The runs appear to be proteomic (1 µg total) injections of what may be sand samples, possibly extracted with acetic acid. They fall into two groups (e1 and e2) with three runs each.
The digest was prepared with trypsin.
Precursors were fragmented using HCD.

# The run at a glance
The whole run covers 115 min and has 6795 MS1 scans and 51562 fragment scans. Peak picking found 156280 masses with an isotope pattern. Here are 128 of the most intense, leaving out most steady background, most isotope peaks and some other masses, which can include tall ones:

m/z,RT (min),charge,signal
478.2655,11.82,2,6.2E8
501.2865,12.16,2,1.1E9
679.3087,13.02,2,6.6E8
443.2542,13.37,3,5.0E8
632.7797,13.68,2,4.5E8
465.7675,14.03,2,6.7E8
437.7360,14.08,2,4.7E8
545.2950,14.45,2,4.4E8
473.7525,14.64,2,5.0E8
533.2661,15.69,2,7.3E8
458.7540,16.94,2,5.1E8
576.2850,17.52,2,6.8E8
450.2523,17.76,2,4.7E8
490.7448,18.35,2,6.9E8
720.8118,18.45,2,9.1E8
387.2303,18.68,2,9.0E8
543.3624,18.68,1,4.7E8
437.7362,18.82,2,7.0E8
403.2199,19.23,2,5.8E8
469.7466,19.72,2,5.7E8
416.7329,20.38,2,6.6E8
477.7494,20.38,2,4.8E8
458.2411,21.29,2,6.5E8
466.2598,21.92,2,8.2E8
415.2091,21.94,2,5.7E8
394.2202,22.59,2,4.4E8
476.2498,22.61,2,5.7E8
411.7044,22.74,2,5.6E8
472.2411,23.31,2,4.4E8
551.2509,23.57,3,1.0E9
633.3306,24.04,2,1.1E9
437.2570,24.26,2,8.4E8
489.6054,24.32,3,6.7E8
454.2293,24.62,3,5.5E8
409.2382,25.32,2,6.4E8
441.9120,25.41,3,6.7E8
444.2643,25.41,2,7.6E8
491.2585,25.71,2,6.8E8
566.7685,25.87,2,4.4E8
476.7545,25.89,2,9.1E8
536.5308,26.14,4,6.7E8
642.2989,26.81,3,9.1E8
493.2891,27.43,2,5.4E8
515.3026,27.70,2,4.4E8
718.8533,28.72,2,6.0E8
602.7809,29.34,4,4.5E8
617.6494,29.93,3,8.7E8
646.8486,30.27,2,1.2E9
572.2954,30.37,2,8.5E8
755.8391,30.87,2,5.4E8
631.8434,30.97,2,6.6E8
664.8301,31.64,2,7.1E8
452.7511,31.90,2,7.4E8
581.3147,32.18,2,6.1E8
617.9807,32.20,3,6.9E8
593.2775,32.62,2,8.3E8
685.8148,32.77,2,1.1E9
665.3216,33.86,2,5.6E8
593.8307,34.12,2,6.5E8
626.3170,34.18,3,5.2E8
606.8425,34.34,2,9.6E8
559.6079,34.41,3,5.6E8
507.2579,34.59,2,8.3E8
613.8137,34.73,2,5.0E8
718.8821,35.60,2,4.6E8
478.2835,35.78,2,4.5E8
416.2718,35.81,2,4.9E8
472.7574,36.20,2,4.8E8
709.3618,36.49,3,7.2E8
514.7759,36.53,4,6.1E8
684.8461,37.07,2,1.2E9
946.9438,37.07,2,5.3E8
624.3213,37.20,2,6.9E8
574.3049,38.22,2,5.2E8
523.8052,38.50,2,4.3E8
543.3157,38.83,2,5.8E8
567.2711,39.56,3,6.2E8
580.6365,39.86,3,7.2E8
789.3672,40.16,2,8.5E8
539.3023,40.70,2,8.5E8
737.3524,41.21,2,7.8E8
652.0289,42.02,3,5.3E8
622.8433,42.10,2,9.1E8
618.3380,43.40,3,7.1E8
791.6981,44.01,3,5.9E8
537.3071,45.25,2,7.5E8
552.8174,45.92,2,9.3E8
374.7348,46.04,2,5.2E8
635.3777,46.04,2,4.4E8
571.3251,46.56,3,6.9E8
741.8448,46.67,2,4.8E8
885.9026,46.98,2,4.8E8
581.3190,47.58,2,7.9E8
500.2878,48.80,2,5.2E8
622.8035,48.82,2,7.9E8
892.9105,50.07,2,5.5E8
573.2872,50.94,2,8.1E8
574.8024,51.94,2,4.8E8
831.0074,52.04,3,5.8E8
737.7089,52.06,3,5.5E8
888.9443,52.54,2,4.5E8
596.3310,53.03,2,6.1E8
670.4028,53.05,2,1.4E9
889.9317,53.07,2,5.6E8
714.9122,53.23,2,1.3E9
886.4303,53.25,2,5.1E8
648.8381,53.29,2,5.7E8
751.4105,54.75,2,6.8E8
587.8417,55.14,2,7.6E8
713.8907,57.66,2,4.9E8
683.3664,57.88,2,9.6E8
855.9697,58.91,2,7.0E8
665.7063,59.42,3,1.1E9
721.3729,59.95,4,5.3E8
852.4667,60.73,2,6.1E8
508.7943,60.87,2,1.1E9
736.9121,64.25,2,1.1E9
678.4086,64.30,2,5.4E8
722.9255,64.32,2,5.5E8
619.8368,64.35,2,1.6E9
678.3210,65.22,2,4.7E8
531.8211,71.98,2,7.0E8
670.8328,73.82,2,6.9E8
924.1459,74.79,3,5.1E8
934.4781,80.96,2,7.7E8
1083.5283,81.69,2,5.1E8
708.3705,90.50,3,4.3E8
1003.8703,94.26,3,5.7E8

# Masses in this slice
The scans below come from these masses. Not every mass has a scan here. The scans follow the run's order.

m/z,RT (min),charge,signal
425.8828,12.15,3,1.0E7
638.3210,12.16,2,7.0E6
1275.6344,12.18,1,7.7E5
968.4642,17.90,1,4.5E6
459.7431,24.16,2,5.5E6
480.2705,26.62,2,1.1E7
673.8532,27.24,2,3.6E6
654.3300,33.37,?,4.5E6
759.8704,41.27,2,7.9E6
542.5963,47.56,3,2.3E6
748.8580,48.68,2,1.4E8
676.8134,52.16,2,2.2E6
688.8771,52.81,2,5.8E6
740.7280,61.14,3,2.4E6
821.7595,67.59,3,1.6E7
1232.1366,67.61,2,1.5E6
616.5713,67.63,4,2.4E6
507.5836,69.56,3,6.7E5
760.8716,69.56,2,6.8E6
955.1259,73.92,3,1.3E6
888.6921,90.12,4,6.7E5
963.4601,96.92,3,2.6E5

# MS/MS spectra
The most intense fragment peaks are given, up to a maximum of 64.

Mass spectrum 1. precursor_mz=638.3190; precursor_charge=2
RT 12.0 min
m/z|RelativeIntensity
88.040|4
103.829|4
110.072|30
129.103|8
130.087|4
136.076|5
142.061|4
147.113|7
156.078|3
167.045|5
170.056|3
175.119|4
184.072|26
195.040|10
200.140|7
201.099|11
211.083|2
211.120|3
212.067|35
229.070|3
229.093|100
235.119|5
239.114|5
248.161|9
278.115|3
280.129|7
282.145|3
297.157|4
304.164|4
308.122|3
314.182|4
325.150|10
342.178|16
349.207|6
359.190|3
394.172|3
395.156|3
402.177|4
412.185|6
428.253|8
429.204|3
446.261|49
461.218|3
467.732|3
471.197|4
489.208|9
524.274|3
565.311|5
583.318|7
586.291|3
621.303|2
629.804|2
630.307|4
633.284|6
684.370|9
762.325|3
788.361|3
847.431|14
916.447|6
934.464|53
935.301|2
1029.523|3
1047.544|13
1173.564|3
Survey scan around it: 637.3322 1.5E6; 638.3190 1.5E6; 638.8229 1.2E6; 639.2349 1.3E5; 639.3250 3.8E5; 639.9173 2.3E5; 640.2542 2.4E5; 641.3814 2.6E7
Labelled peaks:
imm H 110.072
y1-H2O 129.103
y1-NH3 130.087
imm Y 136.076
y1 147.113
a2 201.099
b2-H2O 211.083
internal TH-CO 211.120
b2-NH3 212.067
b2 229.093
internal HP 235.119
internal TH 239.114
y2 248.161
a3 314.182
b3-NH3 325.150
b3 342.178
y3 349.207
internal YTH 402.177
b4-NH3 412.185
y4-H2O 428.253
b4 429.204
y4 446.261
y8²⁺ 467.732
internal SYTH 489.208
y9²⁺ 524.274
y5-H2O 565.311
y5 583.318
prec-NH3²⁺ 629.804
y6 684.370
y7 847.431
y8-H2O 916.447
y8 934.464
y9-H2O 1029.523
y9 1047.544
Assignment: NNISYTHPTTK (confidence 99%)

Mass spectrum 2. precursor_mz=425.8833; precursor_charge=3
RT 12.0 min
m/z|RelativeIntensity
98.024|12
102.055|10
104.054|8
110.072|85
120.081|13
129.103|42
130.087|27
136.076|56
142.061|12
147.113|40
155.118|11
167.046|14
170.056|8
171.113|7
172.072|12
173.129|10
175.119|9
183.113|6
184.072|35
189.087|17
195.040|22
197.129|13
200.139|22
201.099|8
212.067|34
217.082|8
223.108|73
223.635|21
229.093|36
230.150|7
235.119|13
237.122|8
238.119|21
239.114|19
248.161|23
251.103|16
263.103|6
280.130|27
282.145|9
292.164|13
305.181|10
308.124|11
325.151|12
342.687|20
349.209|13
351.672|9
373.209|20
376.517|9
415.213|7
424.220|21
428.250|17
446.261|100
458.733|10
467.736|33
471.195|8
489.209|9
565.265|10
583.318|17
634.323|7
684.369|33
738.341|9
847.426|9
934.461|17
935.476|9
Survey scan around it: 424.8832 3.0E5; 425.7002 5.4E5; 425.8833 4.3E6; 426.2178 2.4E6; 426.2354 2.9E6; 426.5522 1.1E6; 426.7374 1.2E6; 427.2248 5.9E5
The same neutral mass as scan 1, in a different charge state and at about the same time. Recurring here: scan 1's y2, y3, y4, y5, y6, y7, y8 and y8²⁺.
Labelled peaks:
imm H 110.072
y1-H2O 129.103
y1-NH3 130.087
imm Y 136.076
y1 147.113
a2 201.099
b2-NH3 212.067
internal SY-CO 223.108
y4²⁺ 223.635
b2 229.093
y2-H2O 230.150
internal HP 235.119
internal TH 239.114
y2 248.161
internal SY 251.103
y5²⁺ 292.164
b3-NH3 325.151
y6²⁺ 342.687
y3 349.209
y7-H2O²⁺ 415.213
y7²⁺ 424.220
y4-H2O 428.250
y4 446.261
y8-H2O²⁺ 458.733
y8²⁺ 467.736
internal SYTH 489.209
b10²⁺ 565.265
y5 583.318
y6 684.369
y7 847.426
y8 934.461
Assignment: NNISYTHPTTK (confidence 99%)

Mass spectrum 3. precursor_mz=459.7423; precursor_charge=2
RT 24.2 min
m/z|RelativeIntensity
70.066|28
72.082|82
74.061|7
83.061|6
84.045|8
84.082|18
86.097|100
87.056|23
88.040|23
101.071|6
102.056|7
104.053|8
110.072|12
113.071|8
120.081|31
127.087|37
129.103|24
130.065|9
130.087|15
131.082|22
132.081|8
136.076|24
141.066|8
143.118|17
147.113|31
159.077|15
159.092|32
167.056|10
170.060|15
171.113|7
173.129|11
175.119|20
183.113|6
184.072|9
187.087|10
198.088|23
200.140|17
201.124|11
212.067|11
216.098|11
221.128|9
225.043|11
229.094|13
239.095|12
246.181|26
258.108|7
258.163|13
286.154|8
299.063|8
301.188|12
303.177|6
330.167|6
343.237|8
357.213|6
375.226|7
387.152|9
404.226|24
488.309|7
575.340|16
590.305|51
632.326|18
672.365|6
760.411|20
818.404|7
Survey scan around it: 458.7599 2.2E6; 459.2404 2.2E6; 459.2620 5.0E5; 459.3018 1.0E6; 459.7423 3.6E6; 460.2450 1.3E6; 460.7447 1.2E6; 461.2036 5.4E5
Labelled peaks:
imm T 74.061
imm Q-NH3 84.045
imm L/I 86.097
imm Q 101.071
a2 131.082
b2-H2O 141.066
b2 159.077
imm W 159.092
y1 175.119
b3-H2O 198.088
b3 216.098
y2-NH3 286.154
y2 303.177
y3 404.226
y4 590.305
y6 760.411
Assignment: ASGLWTQR (confidence 99%)

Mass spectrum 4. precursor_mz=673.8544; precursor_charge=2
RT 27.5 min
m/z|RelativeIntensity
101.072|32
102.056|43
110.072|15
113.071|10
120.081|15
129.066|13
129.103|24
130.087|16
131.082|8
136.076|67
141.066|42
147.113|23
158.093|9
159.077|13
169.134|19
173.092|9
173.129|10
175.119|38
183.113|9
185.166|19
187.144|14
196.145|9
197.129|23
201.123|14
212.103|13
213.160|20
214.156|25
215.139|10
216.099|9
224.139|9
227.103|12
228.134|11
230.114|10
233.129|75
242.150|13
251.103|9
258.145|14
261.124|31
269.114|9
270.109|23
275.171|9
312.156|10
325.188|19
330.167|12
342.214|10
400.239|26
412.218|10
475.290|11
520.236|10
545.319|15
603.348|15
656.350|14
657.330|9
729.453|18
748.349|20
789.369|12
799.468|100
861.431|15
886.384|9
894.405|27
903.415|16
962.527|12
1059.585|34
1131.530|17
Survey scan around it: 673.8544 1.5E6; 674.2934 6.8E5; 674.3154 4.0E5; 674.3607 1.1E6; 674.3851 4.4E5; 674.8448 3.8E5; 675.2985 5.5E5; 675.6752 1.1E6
Labelled peaks:
imm Q 101.072
imm E 102.056
y1-H2O 129.103
y1-NH3 130.087
a2 131.082
imm Y 136.076
b2-H2O 141.066
y1 147.113
b2 159.077
y2-NH3 258.145
b3-H2O 270.109
y2 275.171
internal PVQ 325.188
y7²⁺ 400.239
internal PVQS 412.218
y4 475.290
y5 603.348
y7 799.468
y8 962.527
y9 1059.585
Assignment: GTEPYPVQSIQK (confidence 99%)
Another precursor seems to contribute: GATQQILDESER, 2+, precursor 673.83. Ions: b2 129.066, y1 175.119, b3 230.114, y4 520.236, y6 748.349, y7 861.431

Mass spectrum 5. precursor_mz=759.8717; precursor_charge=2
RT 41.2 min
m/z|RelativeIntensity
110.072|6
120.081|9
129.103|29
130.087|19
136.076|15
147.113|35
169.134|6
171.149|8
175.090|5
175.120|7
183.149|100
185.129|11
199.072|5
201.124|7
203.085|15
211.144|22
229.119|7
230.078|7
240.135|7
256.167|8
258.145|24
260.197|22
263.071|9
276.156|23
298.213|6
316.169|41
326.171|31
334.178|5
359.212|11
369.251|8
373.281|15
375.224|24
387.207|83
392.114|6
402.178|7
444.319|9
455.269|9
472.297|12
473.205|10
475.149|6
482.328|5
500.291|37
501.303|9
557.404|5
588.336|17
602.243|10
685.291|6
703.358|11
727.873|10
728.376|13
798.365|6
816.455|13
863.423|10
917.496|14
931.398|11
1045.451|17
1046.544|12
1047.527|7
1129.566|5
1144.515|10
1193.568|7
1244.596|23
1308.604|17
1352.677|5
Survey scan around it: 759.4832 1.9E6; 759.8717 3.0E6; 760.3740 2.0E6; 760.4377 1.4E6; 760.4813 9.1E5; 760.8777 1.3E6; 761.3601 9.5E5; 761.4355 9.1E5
Labelled peaks:
y1-H2O 129.103
y1-NH3 130.087
y1 147.113
a2 183.149
internal ID-CO 201.124
b2 211.144
internal ID 229.119
internal DN 230.078
y2-H2O 258.145
internal DM(ox) 263.071
y2 276.156
b3 326.171
y3 375.224
internal DM(ox)E 392.114
b4 473.205
y5 588.336
b5 602.243
b6-H2O 685.291
y6 703.358
prec-CH4SO²⁺ 727.873
prec-CH4SO²⁺+i 728.376
b7-H2O 798.365
y7 816.455
y8 917.496
b8 931.398
b9 1045.451
y9 1046.544
b10 1144.515
y10 1193.568
y11-CH4SO 1244.596
y11 1308.604
Assignment: PIDM(ox)ETIDNVVEK (confidence 99%)

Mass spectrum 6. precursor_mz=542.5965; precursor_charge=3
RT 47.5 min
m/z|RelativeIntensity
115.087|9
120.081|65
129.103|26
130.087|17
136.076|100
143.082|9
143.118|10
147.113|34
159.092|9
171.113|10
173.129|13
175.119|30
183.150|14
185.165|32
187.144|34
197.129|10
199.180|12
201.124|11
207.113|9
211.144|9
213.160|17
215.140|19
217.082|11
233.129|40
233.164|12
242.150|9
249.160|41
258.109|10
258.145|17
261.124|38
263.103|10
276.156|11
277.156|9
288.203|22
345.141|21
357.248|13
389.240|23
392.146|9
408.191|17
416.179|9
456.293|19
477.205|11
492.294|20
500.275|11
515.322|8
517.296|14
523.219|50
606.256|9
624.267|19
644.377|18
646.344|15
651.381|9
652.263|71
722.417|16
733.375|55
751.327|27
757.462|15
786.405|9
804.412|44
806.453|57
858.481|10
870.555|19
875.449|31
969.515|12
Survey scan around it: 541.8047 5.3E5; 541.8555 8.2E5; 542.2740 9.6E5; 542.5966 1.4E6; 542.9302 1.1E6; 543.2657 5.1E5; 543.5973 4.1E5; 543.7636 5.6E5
Labelled peaks: nothing assigned
Assignment: no confident match

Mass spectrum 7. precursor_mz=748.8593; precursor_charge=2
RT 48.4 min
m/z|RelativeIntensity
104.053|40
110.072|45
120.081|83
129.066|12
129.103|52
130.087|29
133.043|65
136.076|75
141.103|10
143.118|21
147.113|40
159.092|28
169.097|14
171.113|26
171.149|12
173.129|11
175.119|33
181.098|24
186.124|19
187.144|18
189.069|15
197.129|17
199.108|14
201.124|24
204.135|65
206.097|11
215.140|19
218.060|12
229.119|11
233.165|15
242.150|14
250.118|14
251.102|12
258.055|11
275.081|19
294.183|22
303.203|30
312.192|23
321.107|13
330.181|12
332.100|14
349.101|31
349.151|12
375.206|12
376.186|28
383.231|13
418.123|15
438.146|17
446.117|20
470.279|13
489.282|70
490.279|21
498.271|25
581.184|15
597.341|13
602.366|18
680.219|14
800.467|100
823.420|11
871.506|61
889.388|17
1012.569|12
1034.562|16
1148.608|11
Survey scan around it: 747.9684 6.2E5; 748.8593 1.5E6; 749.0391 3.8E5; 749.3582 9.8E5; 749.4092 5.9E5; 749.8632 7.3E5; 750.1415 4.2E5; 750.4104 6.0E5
Labelled peaks:
imm M 104.053
y1-H2O 129.103
y1-NH3 130.087
imm C(cam) 133.043
imm Y 136.076
internal AP-CO 141.103
y1 147.113
imm W 159.092
internal AP 169.097
internal PT-CO 171.113
internal PT-H2O 181.098
y2-H2O 186.124
internal TI-CO 187.144
b2 189.069
internal TI-H2O 197.129
internal PT 199.108
y2 204.135
internal TI 215.140
internal GC(cam) 218.060
internal C(cam)N 275.081
internal PTI-H2O 294.183
y3 303.203
internal PTI 312.192
a3 321.107
internal GC(cam)N 332.100
b3 349.101
internal NYA 349.151
internal APTI 383.231
internal C(cam)NY 438.146
b4-NH3 446.117
y4 489.282
internal PTIW 498.271
internal PTIWV 597.341
y5 602.366
b6-NH3 680.219
y7 800.467
y8 871.506
y9 1034.562
y10 1148.608
Assignment: MGC(cam)NYAPTIWVGK (confidence 99%)

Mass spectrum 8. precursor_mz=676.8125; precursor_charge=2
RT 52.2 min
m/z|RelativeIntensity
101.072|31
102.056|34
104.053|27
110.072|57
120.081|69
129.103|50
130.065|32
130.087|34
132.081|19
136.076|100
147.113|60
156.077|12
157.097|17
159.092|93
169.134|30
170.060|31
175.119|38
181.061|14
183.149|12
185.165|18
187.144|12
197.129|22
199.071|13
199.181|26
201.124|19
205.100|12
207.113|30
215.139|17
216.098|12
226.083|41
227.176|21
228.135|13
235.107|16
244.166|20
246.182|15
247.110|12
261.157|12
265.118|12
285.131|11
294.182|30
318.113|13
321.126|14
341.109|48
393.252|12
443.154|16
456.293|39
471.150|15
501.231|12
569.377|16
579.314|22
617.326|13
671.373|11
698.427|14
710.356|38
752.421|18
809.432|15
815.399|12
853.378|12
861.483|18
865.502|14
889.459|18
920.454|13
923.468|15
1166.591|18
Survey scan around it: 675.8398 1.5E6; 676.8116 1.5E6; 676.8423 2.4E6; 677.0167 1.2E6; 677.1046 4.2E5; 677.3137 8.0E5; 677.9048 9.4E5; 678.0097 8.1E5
Labelled peaks:
a1 102.056
imm M 104.053
imm F 120.081
y1-H2O 129.103
y1-NH3 130.087
y1 147.113
a2 216.098
b2-H2O 226.083
y2 294.182
internal MAD 318.113
b3-H2O 341.109
y3 393.252
y5 579.314
y6 710.356
y7 809.432
y8 923.468
Assignment: ENDANVMADVFK (confidence 99%)

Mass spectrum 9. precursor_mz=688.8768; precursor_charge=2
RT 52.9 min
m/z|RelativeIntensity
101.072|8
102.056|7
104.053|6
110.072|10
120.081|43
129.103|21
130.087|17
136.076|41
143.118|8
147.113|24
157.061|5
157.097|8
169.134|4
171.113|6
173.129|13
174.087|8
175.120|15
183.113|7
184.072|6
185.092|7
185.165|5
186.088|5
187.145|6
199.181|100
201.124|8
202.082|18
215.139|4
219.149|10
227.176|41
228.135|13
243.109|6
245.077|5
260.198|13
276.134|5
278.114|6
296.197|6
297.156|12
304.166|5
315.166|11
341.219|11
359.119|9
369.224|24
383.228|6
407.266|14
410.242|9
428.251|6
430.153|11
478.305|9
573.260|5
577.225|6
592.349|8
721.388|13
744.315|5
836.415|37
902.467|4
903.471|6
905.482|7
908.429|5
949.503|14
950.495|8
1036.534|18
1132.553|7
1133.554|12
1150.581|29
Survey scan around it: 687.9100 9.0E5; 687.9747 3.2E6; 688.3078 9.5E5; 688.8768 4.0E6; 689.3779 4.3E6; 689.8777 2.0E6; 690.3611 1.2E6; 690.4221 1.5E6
Labelled peaks:
imm E 102.056
imm F 120.081
y1-H2O 129.103
y1-NH3 130.087
y1 147.113
internal SI-CO 173.129
internal NS-CO 174.087
internal SI-H2O 183.113
internal NS-H2O 184.072
internal NA 186.088
a2 199.181
internal SI 201.124
internal NS 202.082
b2 227.176
internal LN 228.135
internal DE 245.077
y2 260.198
internal LNS-H2O 297.156
internal LNS 315.166
b3 341.219
internal DEN 359.119
y3 407.266
b4-H2O 410.242
b4 428.251
y4 478.305
y5 592.349
y6 721.388
y7 836.415
y8 949.503
y9 1036.534
y10-NH3 1133.554
y10 1150.581
Assignment: LLNSIDENAFLK (confidence 99%)

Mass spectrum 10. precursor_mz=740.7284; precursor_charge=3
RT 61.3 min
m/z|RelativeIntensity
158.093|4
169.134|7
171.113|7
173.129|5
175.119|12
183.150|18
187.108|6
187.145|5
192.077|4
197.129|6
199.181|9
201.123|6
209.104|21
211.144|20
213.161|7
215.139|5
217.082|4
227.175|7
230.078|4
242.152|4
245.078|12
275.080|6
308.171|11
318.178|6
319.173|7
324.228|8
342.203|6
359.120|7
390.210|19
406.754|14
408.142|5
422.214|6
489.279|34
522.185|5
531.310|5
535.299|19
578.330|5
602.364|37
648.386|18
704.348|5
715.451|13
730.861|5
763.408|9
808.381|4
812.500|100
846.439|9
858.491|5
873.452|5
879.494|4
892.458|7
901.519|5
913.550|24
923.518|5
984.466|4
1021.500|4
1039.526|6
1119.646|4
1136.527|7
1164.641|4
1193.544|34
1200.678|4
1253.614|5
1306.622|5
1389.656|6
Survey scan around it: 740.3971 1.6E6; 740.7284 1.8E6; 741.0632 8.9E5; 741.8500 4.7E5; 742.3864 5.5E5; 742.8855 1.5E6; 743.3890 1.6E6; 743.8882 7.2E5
Labelled peaks:
y1-NH3 158.093
internal GL 171.113
y1 175.119
internal PL-CO 183.150
internal LT-CO 187.145
internal LT-H2O 197.129
internal LI-CO 199.181
b2 209.104
internal PL 211.144
internal IV 213.161
internal LT 215.139
internal DE-CO 217.082
internal LI 227.175
internal DE 245.078
b3 308.171
y3 319.173
internal PLI 324.228
internal LID 342.203
y4 390.210
y8²⁺ 406.754
b4 422.214
y5 489.279
b5 535.299
y6 602.364
b6 648.386
b13²⁺ 704.348
y7 715.451
b7 763.408
y8 812.500
b8 892.458
y9 913.550
b9 1021.500
b10 1136.527
b11 1193.544
b12 1306.622
b13-H2O 1389.656
Assignment: AHVNLIDEEDGLTPLIVASGR via the M+1 peak (confidence 99%)

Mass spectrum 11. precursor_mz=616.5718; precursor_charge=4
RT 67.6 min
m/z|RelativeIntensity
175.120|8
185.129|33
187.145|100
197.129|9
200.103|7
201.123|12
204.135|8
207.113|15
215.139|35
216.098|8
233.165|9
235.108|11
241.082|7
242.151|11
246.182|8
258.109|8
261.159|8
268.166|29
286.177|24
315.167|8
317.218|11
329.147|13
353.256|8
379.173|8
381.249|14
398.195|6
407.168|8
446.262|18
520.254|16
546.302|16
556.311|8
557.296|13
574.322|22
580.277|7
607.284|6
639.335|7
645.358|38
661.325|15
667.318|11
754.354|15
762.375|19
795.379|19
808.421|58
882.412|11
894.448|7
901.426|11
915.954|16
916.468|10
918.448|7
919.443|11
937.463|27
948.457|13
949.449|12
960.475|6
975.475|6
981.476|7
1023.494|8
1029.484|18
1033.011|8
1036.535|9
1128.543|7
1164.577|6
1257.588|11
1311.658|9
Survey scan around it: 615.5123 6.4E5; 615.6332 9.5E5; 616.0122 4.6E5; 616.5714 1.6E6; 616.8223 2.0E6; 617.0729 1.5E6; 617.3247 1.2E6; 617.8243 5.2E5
Labelled peaks:
b2 185.129
internal IT-CO 187.145
internal IT-H2O 197.129
internal AQ 200.103
internal FS-CO 207.113
internal IT 215.139
internal IF-CO 233.165
internal FS 235.108
y2 246.182
internal QE 258.109
internal IF 261.159
b3-H2O 268.166
b3 286.177
y3 317.218
internal AQE 329.147
b4-H2O 381.249
internal PDGH 407.168
y4 446.262
internal PDGHL 520.254
y5-H2O 556.311
y5-NH3 557.296
y5 574.322
y6 645.358
internal PDGHLF 667.318
y7 808.421
y16²⁺ 915.954
y8-H2O 919.443
y8 937.463
y18²⁺ 1033.011
y9 1036.535
y11 1311.658
Assignment: AITIFSPDGHLFQVEYAQEAVK (confidence 99%)

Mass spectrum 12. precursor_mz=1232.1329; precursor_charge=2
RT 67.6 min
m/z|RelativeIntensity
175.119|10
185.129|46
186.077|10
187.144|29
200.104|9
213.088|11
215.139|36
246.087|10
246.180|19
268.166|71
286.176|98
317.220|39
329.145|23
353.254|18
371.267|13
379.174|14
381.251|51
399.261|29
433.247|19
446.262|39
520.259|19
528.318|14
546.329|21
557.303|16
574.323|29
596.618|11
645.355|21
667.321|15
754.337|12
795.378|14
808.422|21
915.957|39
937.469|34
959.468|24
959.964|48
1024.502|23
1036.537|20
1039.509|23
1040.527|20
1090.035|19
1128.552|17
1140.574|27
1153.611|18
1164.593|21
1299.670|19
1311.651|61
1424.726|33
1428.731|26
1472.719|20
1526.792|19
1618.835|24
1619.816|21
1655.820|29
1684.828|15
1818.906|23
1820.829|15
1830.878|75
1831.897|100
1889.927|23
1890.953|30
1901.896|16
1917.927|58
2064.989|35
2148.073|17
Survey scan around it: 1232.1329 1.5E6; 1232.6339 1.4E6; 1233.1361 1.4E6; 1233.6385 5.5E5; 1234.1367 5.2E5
Same neutral mass as scan 11, in a different charge state and at about the same time. Recurring here: that scan's y4, y5, y6, y7, y8, y9, y11 and y16²⁺.
Labelled peaks:
b2 185.129
internal IT-CO 187.144
internal AQ 200.104
internal PD 213.088
internal IT 215.139
y2 246.180
b3-H2O 268.166
b3 286.176
y3 317.220
internal AQE 329.145
a4 371.267
b4-H2O 381.251
b4 399.261
y4 446.262
b5-H2O 528.318
b5 546.329
y5-NH3 557.303
y5 574.323
y6 645.355
internal PDGHLF 667.321
y7 808.422
y16²⁺ 915.957
y8 937.469
y17²⁺ 959.468
y17²⁺+i 959.964
y18-NH3²⁺ 1024.502
y9 1036.537
b10 1039.509
y10 1164.593
b12 1299.670
y11 1311.651
y12 1424.726
b14 1526.792
y14 1618.835
b15 1655.820
b16 1818.906
y16 1830.878
b17 1889.927
y17 1917.927
y18 2064.989
Assignment: AITIFSPDGHLFQVEYAQEAVK (confidence 99%)

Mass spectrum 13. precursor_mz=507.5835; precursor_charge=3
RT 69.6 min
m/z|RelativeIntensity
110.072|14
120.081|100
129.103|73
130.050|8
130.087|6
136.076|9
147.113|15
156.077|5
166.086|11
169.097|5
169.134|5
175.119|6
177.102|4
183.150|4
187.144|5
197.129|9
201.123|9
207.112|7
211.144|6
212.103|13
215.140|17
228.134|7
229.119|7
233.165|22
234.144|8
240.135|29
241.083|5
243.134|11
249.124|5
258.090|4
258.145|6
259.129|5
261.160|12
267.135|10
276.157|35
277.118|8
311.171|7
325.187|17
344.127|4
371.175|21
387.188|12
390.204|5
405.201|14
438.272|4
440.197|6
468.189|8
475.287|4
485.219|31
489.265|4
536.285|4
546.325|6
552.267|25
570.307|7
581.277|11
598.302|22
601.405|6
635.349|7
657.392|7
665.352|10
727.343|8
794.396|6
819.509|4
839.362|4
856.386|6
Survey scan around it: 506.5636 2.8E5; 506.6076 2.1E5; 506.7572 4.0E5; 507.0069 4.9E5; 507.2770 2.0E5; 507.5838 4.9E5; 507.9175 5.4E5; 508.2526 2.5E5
Labelled peaks:
imm F 120.081
y1-H2O 130.050
internal PL-CO 183.150
internal PL 211.144
internal LE-CO 215.140
internal LN 228.134
internal LF-CO 233.165
internal LE 243.134
internal FE-CO 249.124
b2 258.090
y2-H2O 258.145
y2-NH3 259.129
internal LF 261.160
y2 276.157
internal FE 277.118
internal PLN 325.187
b3 371.175
y3-H2O 387.188
internal ELF 390.204
y3 405.201
internal PLNL 438.272
b4-NH3 468.189
b4 485.219
y4 552.267
a5 570.307
b5-NH3 581.277
b5 598.302
y5 665.352
b6 727.343
y6 794.396
b7-NH3 839.362
b7 856.386
Assignment: C(cam)PLNLEELFEKE (confidence 99%)

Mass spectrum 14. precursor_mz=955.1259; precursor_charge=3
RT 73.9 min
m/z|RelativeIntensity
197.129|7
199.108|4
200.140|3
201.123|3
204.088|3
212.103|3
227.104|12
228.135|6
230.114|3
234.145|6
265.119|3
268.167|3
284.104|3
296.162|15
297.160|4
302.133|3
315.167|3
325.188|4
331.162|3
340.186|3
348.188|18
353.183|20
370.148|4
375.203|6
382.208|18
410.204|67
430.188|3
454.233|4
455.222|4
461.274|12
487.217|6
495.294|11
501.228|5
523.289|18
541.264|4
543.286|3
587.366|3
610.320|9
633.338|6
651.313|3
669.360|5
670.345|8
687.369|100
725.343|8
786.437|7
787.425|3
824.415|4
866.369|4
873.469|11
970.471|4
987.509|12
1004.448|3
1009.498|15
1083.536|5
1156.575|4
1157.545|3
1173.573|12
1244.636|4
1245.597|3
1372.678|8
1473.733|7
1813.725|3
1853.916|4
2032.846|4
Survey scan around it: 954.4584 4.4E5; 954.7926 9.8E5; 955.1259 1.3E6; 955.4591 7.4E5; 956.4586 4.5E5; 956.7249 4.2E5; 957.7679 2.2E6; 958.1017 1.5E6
Labelled peaks: nothing assigned
Assignment: unknown

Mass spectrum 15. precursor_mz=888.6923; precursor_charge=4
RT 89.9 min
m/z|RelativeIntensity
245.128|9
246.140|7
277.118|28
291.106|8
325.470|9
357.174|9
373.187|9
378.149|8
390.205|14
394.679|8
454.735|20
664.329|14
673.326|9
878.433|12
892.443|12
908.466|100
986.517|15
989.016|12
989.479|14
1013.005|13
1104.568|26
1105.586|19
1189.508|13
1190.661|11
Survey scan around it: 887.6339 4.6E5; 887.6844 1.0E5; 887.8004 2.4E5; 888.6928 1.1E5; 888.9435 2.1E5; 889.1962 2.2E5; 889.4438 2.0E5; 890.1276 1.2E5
Labelled peaks:
internal PF 245.128
b2 277.118
internal PFQ 373.187
b3 390.205
y7²⁺ 454.735
y7 908.466
b10 1104.568
Assignment: FELLSLADNTVGWGPLASSSSADEPVPFQQFNK (confidence 60%); alternatively anything else (confidence 40%)

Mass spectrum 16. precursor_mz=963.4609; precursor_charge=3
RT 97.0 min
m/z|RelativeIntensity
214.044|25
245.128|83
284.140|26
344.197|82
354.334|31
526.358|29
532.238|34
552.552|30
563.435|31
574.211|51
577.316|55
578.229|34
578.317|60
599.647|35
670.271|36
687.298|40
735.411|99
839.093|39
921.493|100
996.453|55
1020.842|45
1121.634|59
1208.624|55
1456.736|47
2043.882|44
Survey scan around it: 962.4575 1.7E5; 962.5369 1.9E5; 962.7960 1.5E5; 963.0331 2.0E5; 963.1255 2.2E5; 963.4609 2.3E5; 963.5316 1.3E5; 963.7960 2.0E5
Labelled peaks:
b5 574.211
b6-NH3 670.271
b6 687.298
y7 735.411
y8 921.493
y11 1208.624
y13 1456.736
Assignment: SNQDEIPVDMNTSTFSSIWSVFGLGR via the M+1 peak (confidence 60%); alternatively anything else (confidence 40%)

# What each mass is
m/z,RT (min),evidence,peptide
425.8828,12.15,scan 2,NNISYTHPTTK
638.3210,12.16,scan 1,NNISYTHPTTK
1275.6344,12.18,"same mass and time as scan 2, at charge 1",NNISYTHPTTK
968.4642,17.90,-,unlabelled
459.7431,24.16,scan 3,ASGLWTQR
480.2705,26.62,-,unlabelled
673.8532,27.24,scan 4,GTEPYPVQSIQK
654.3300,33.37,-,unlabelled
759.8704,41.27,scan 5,PIDM(ox)ETIDNVVEK
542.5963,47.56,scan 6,unlabelled
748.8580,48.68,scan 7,MGC(cam)NYAPTIWVGK
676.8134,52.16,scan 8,ENDANVMADVFK
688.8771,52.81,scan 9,LLNSIDENAFLK
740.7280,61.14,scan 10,AHVNLIDEEDGLTPLIVASGR via the M+1 peak
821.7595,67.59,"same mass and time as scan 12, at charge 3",AITIFSPDGHLFQVEYAQEAVK
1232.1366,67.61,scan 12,AITIFSPDGHLFQVEYAQEAVK
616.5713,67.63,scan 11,AITIFSPDGHLFQVEYAQEAVK
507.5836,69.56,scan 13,C(cam)PLNLEELFEKE
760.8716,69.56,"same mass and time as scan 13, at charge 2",C(cam)PLNLEELFEKE
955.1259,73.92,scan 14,unlabelled
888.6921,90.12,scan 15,FELLSLADNTVGWGPLASSSSADEPVPFQQFNK (uncertain)
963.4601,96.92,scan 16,SNQDEIPVDMNTSTFSSIWSVFGLGR via the M+1 peak (uncertain)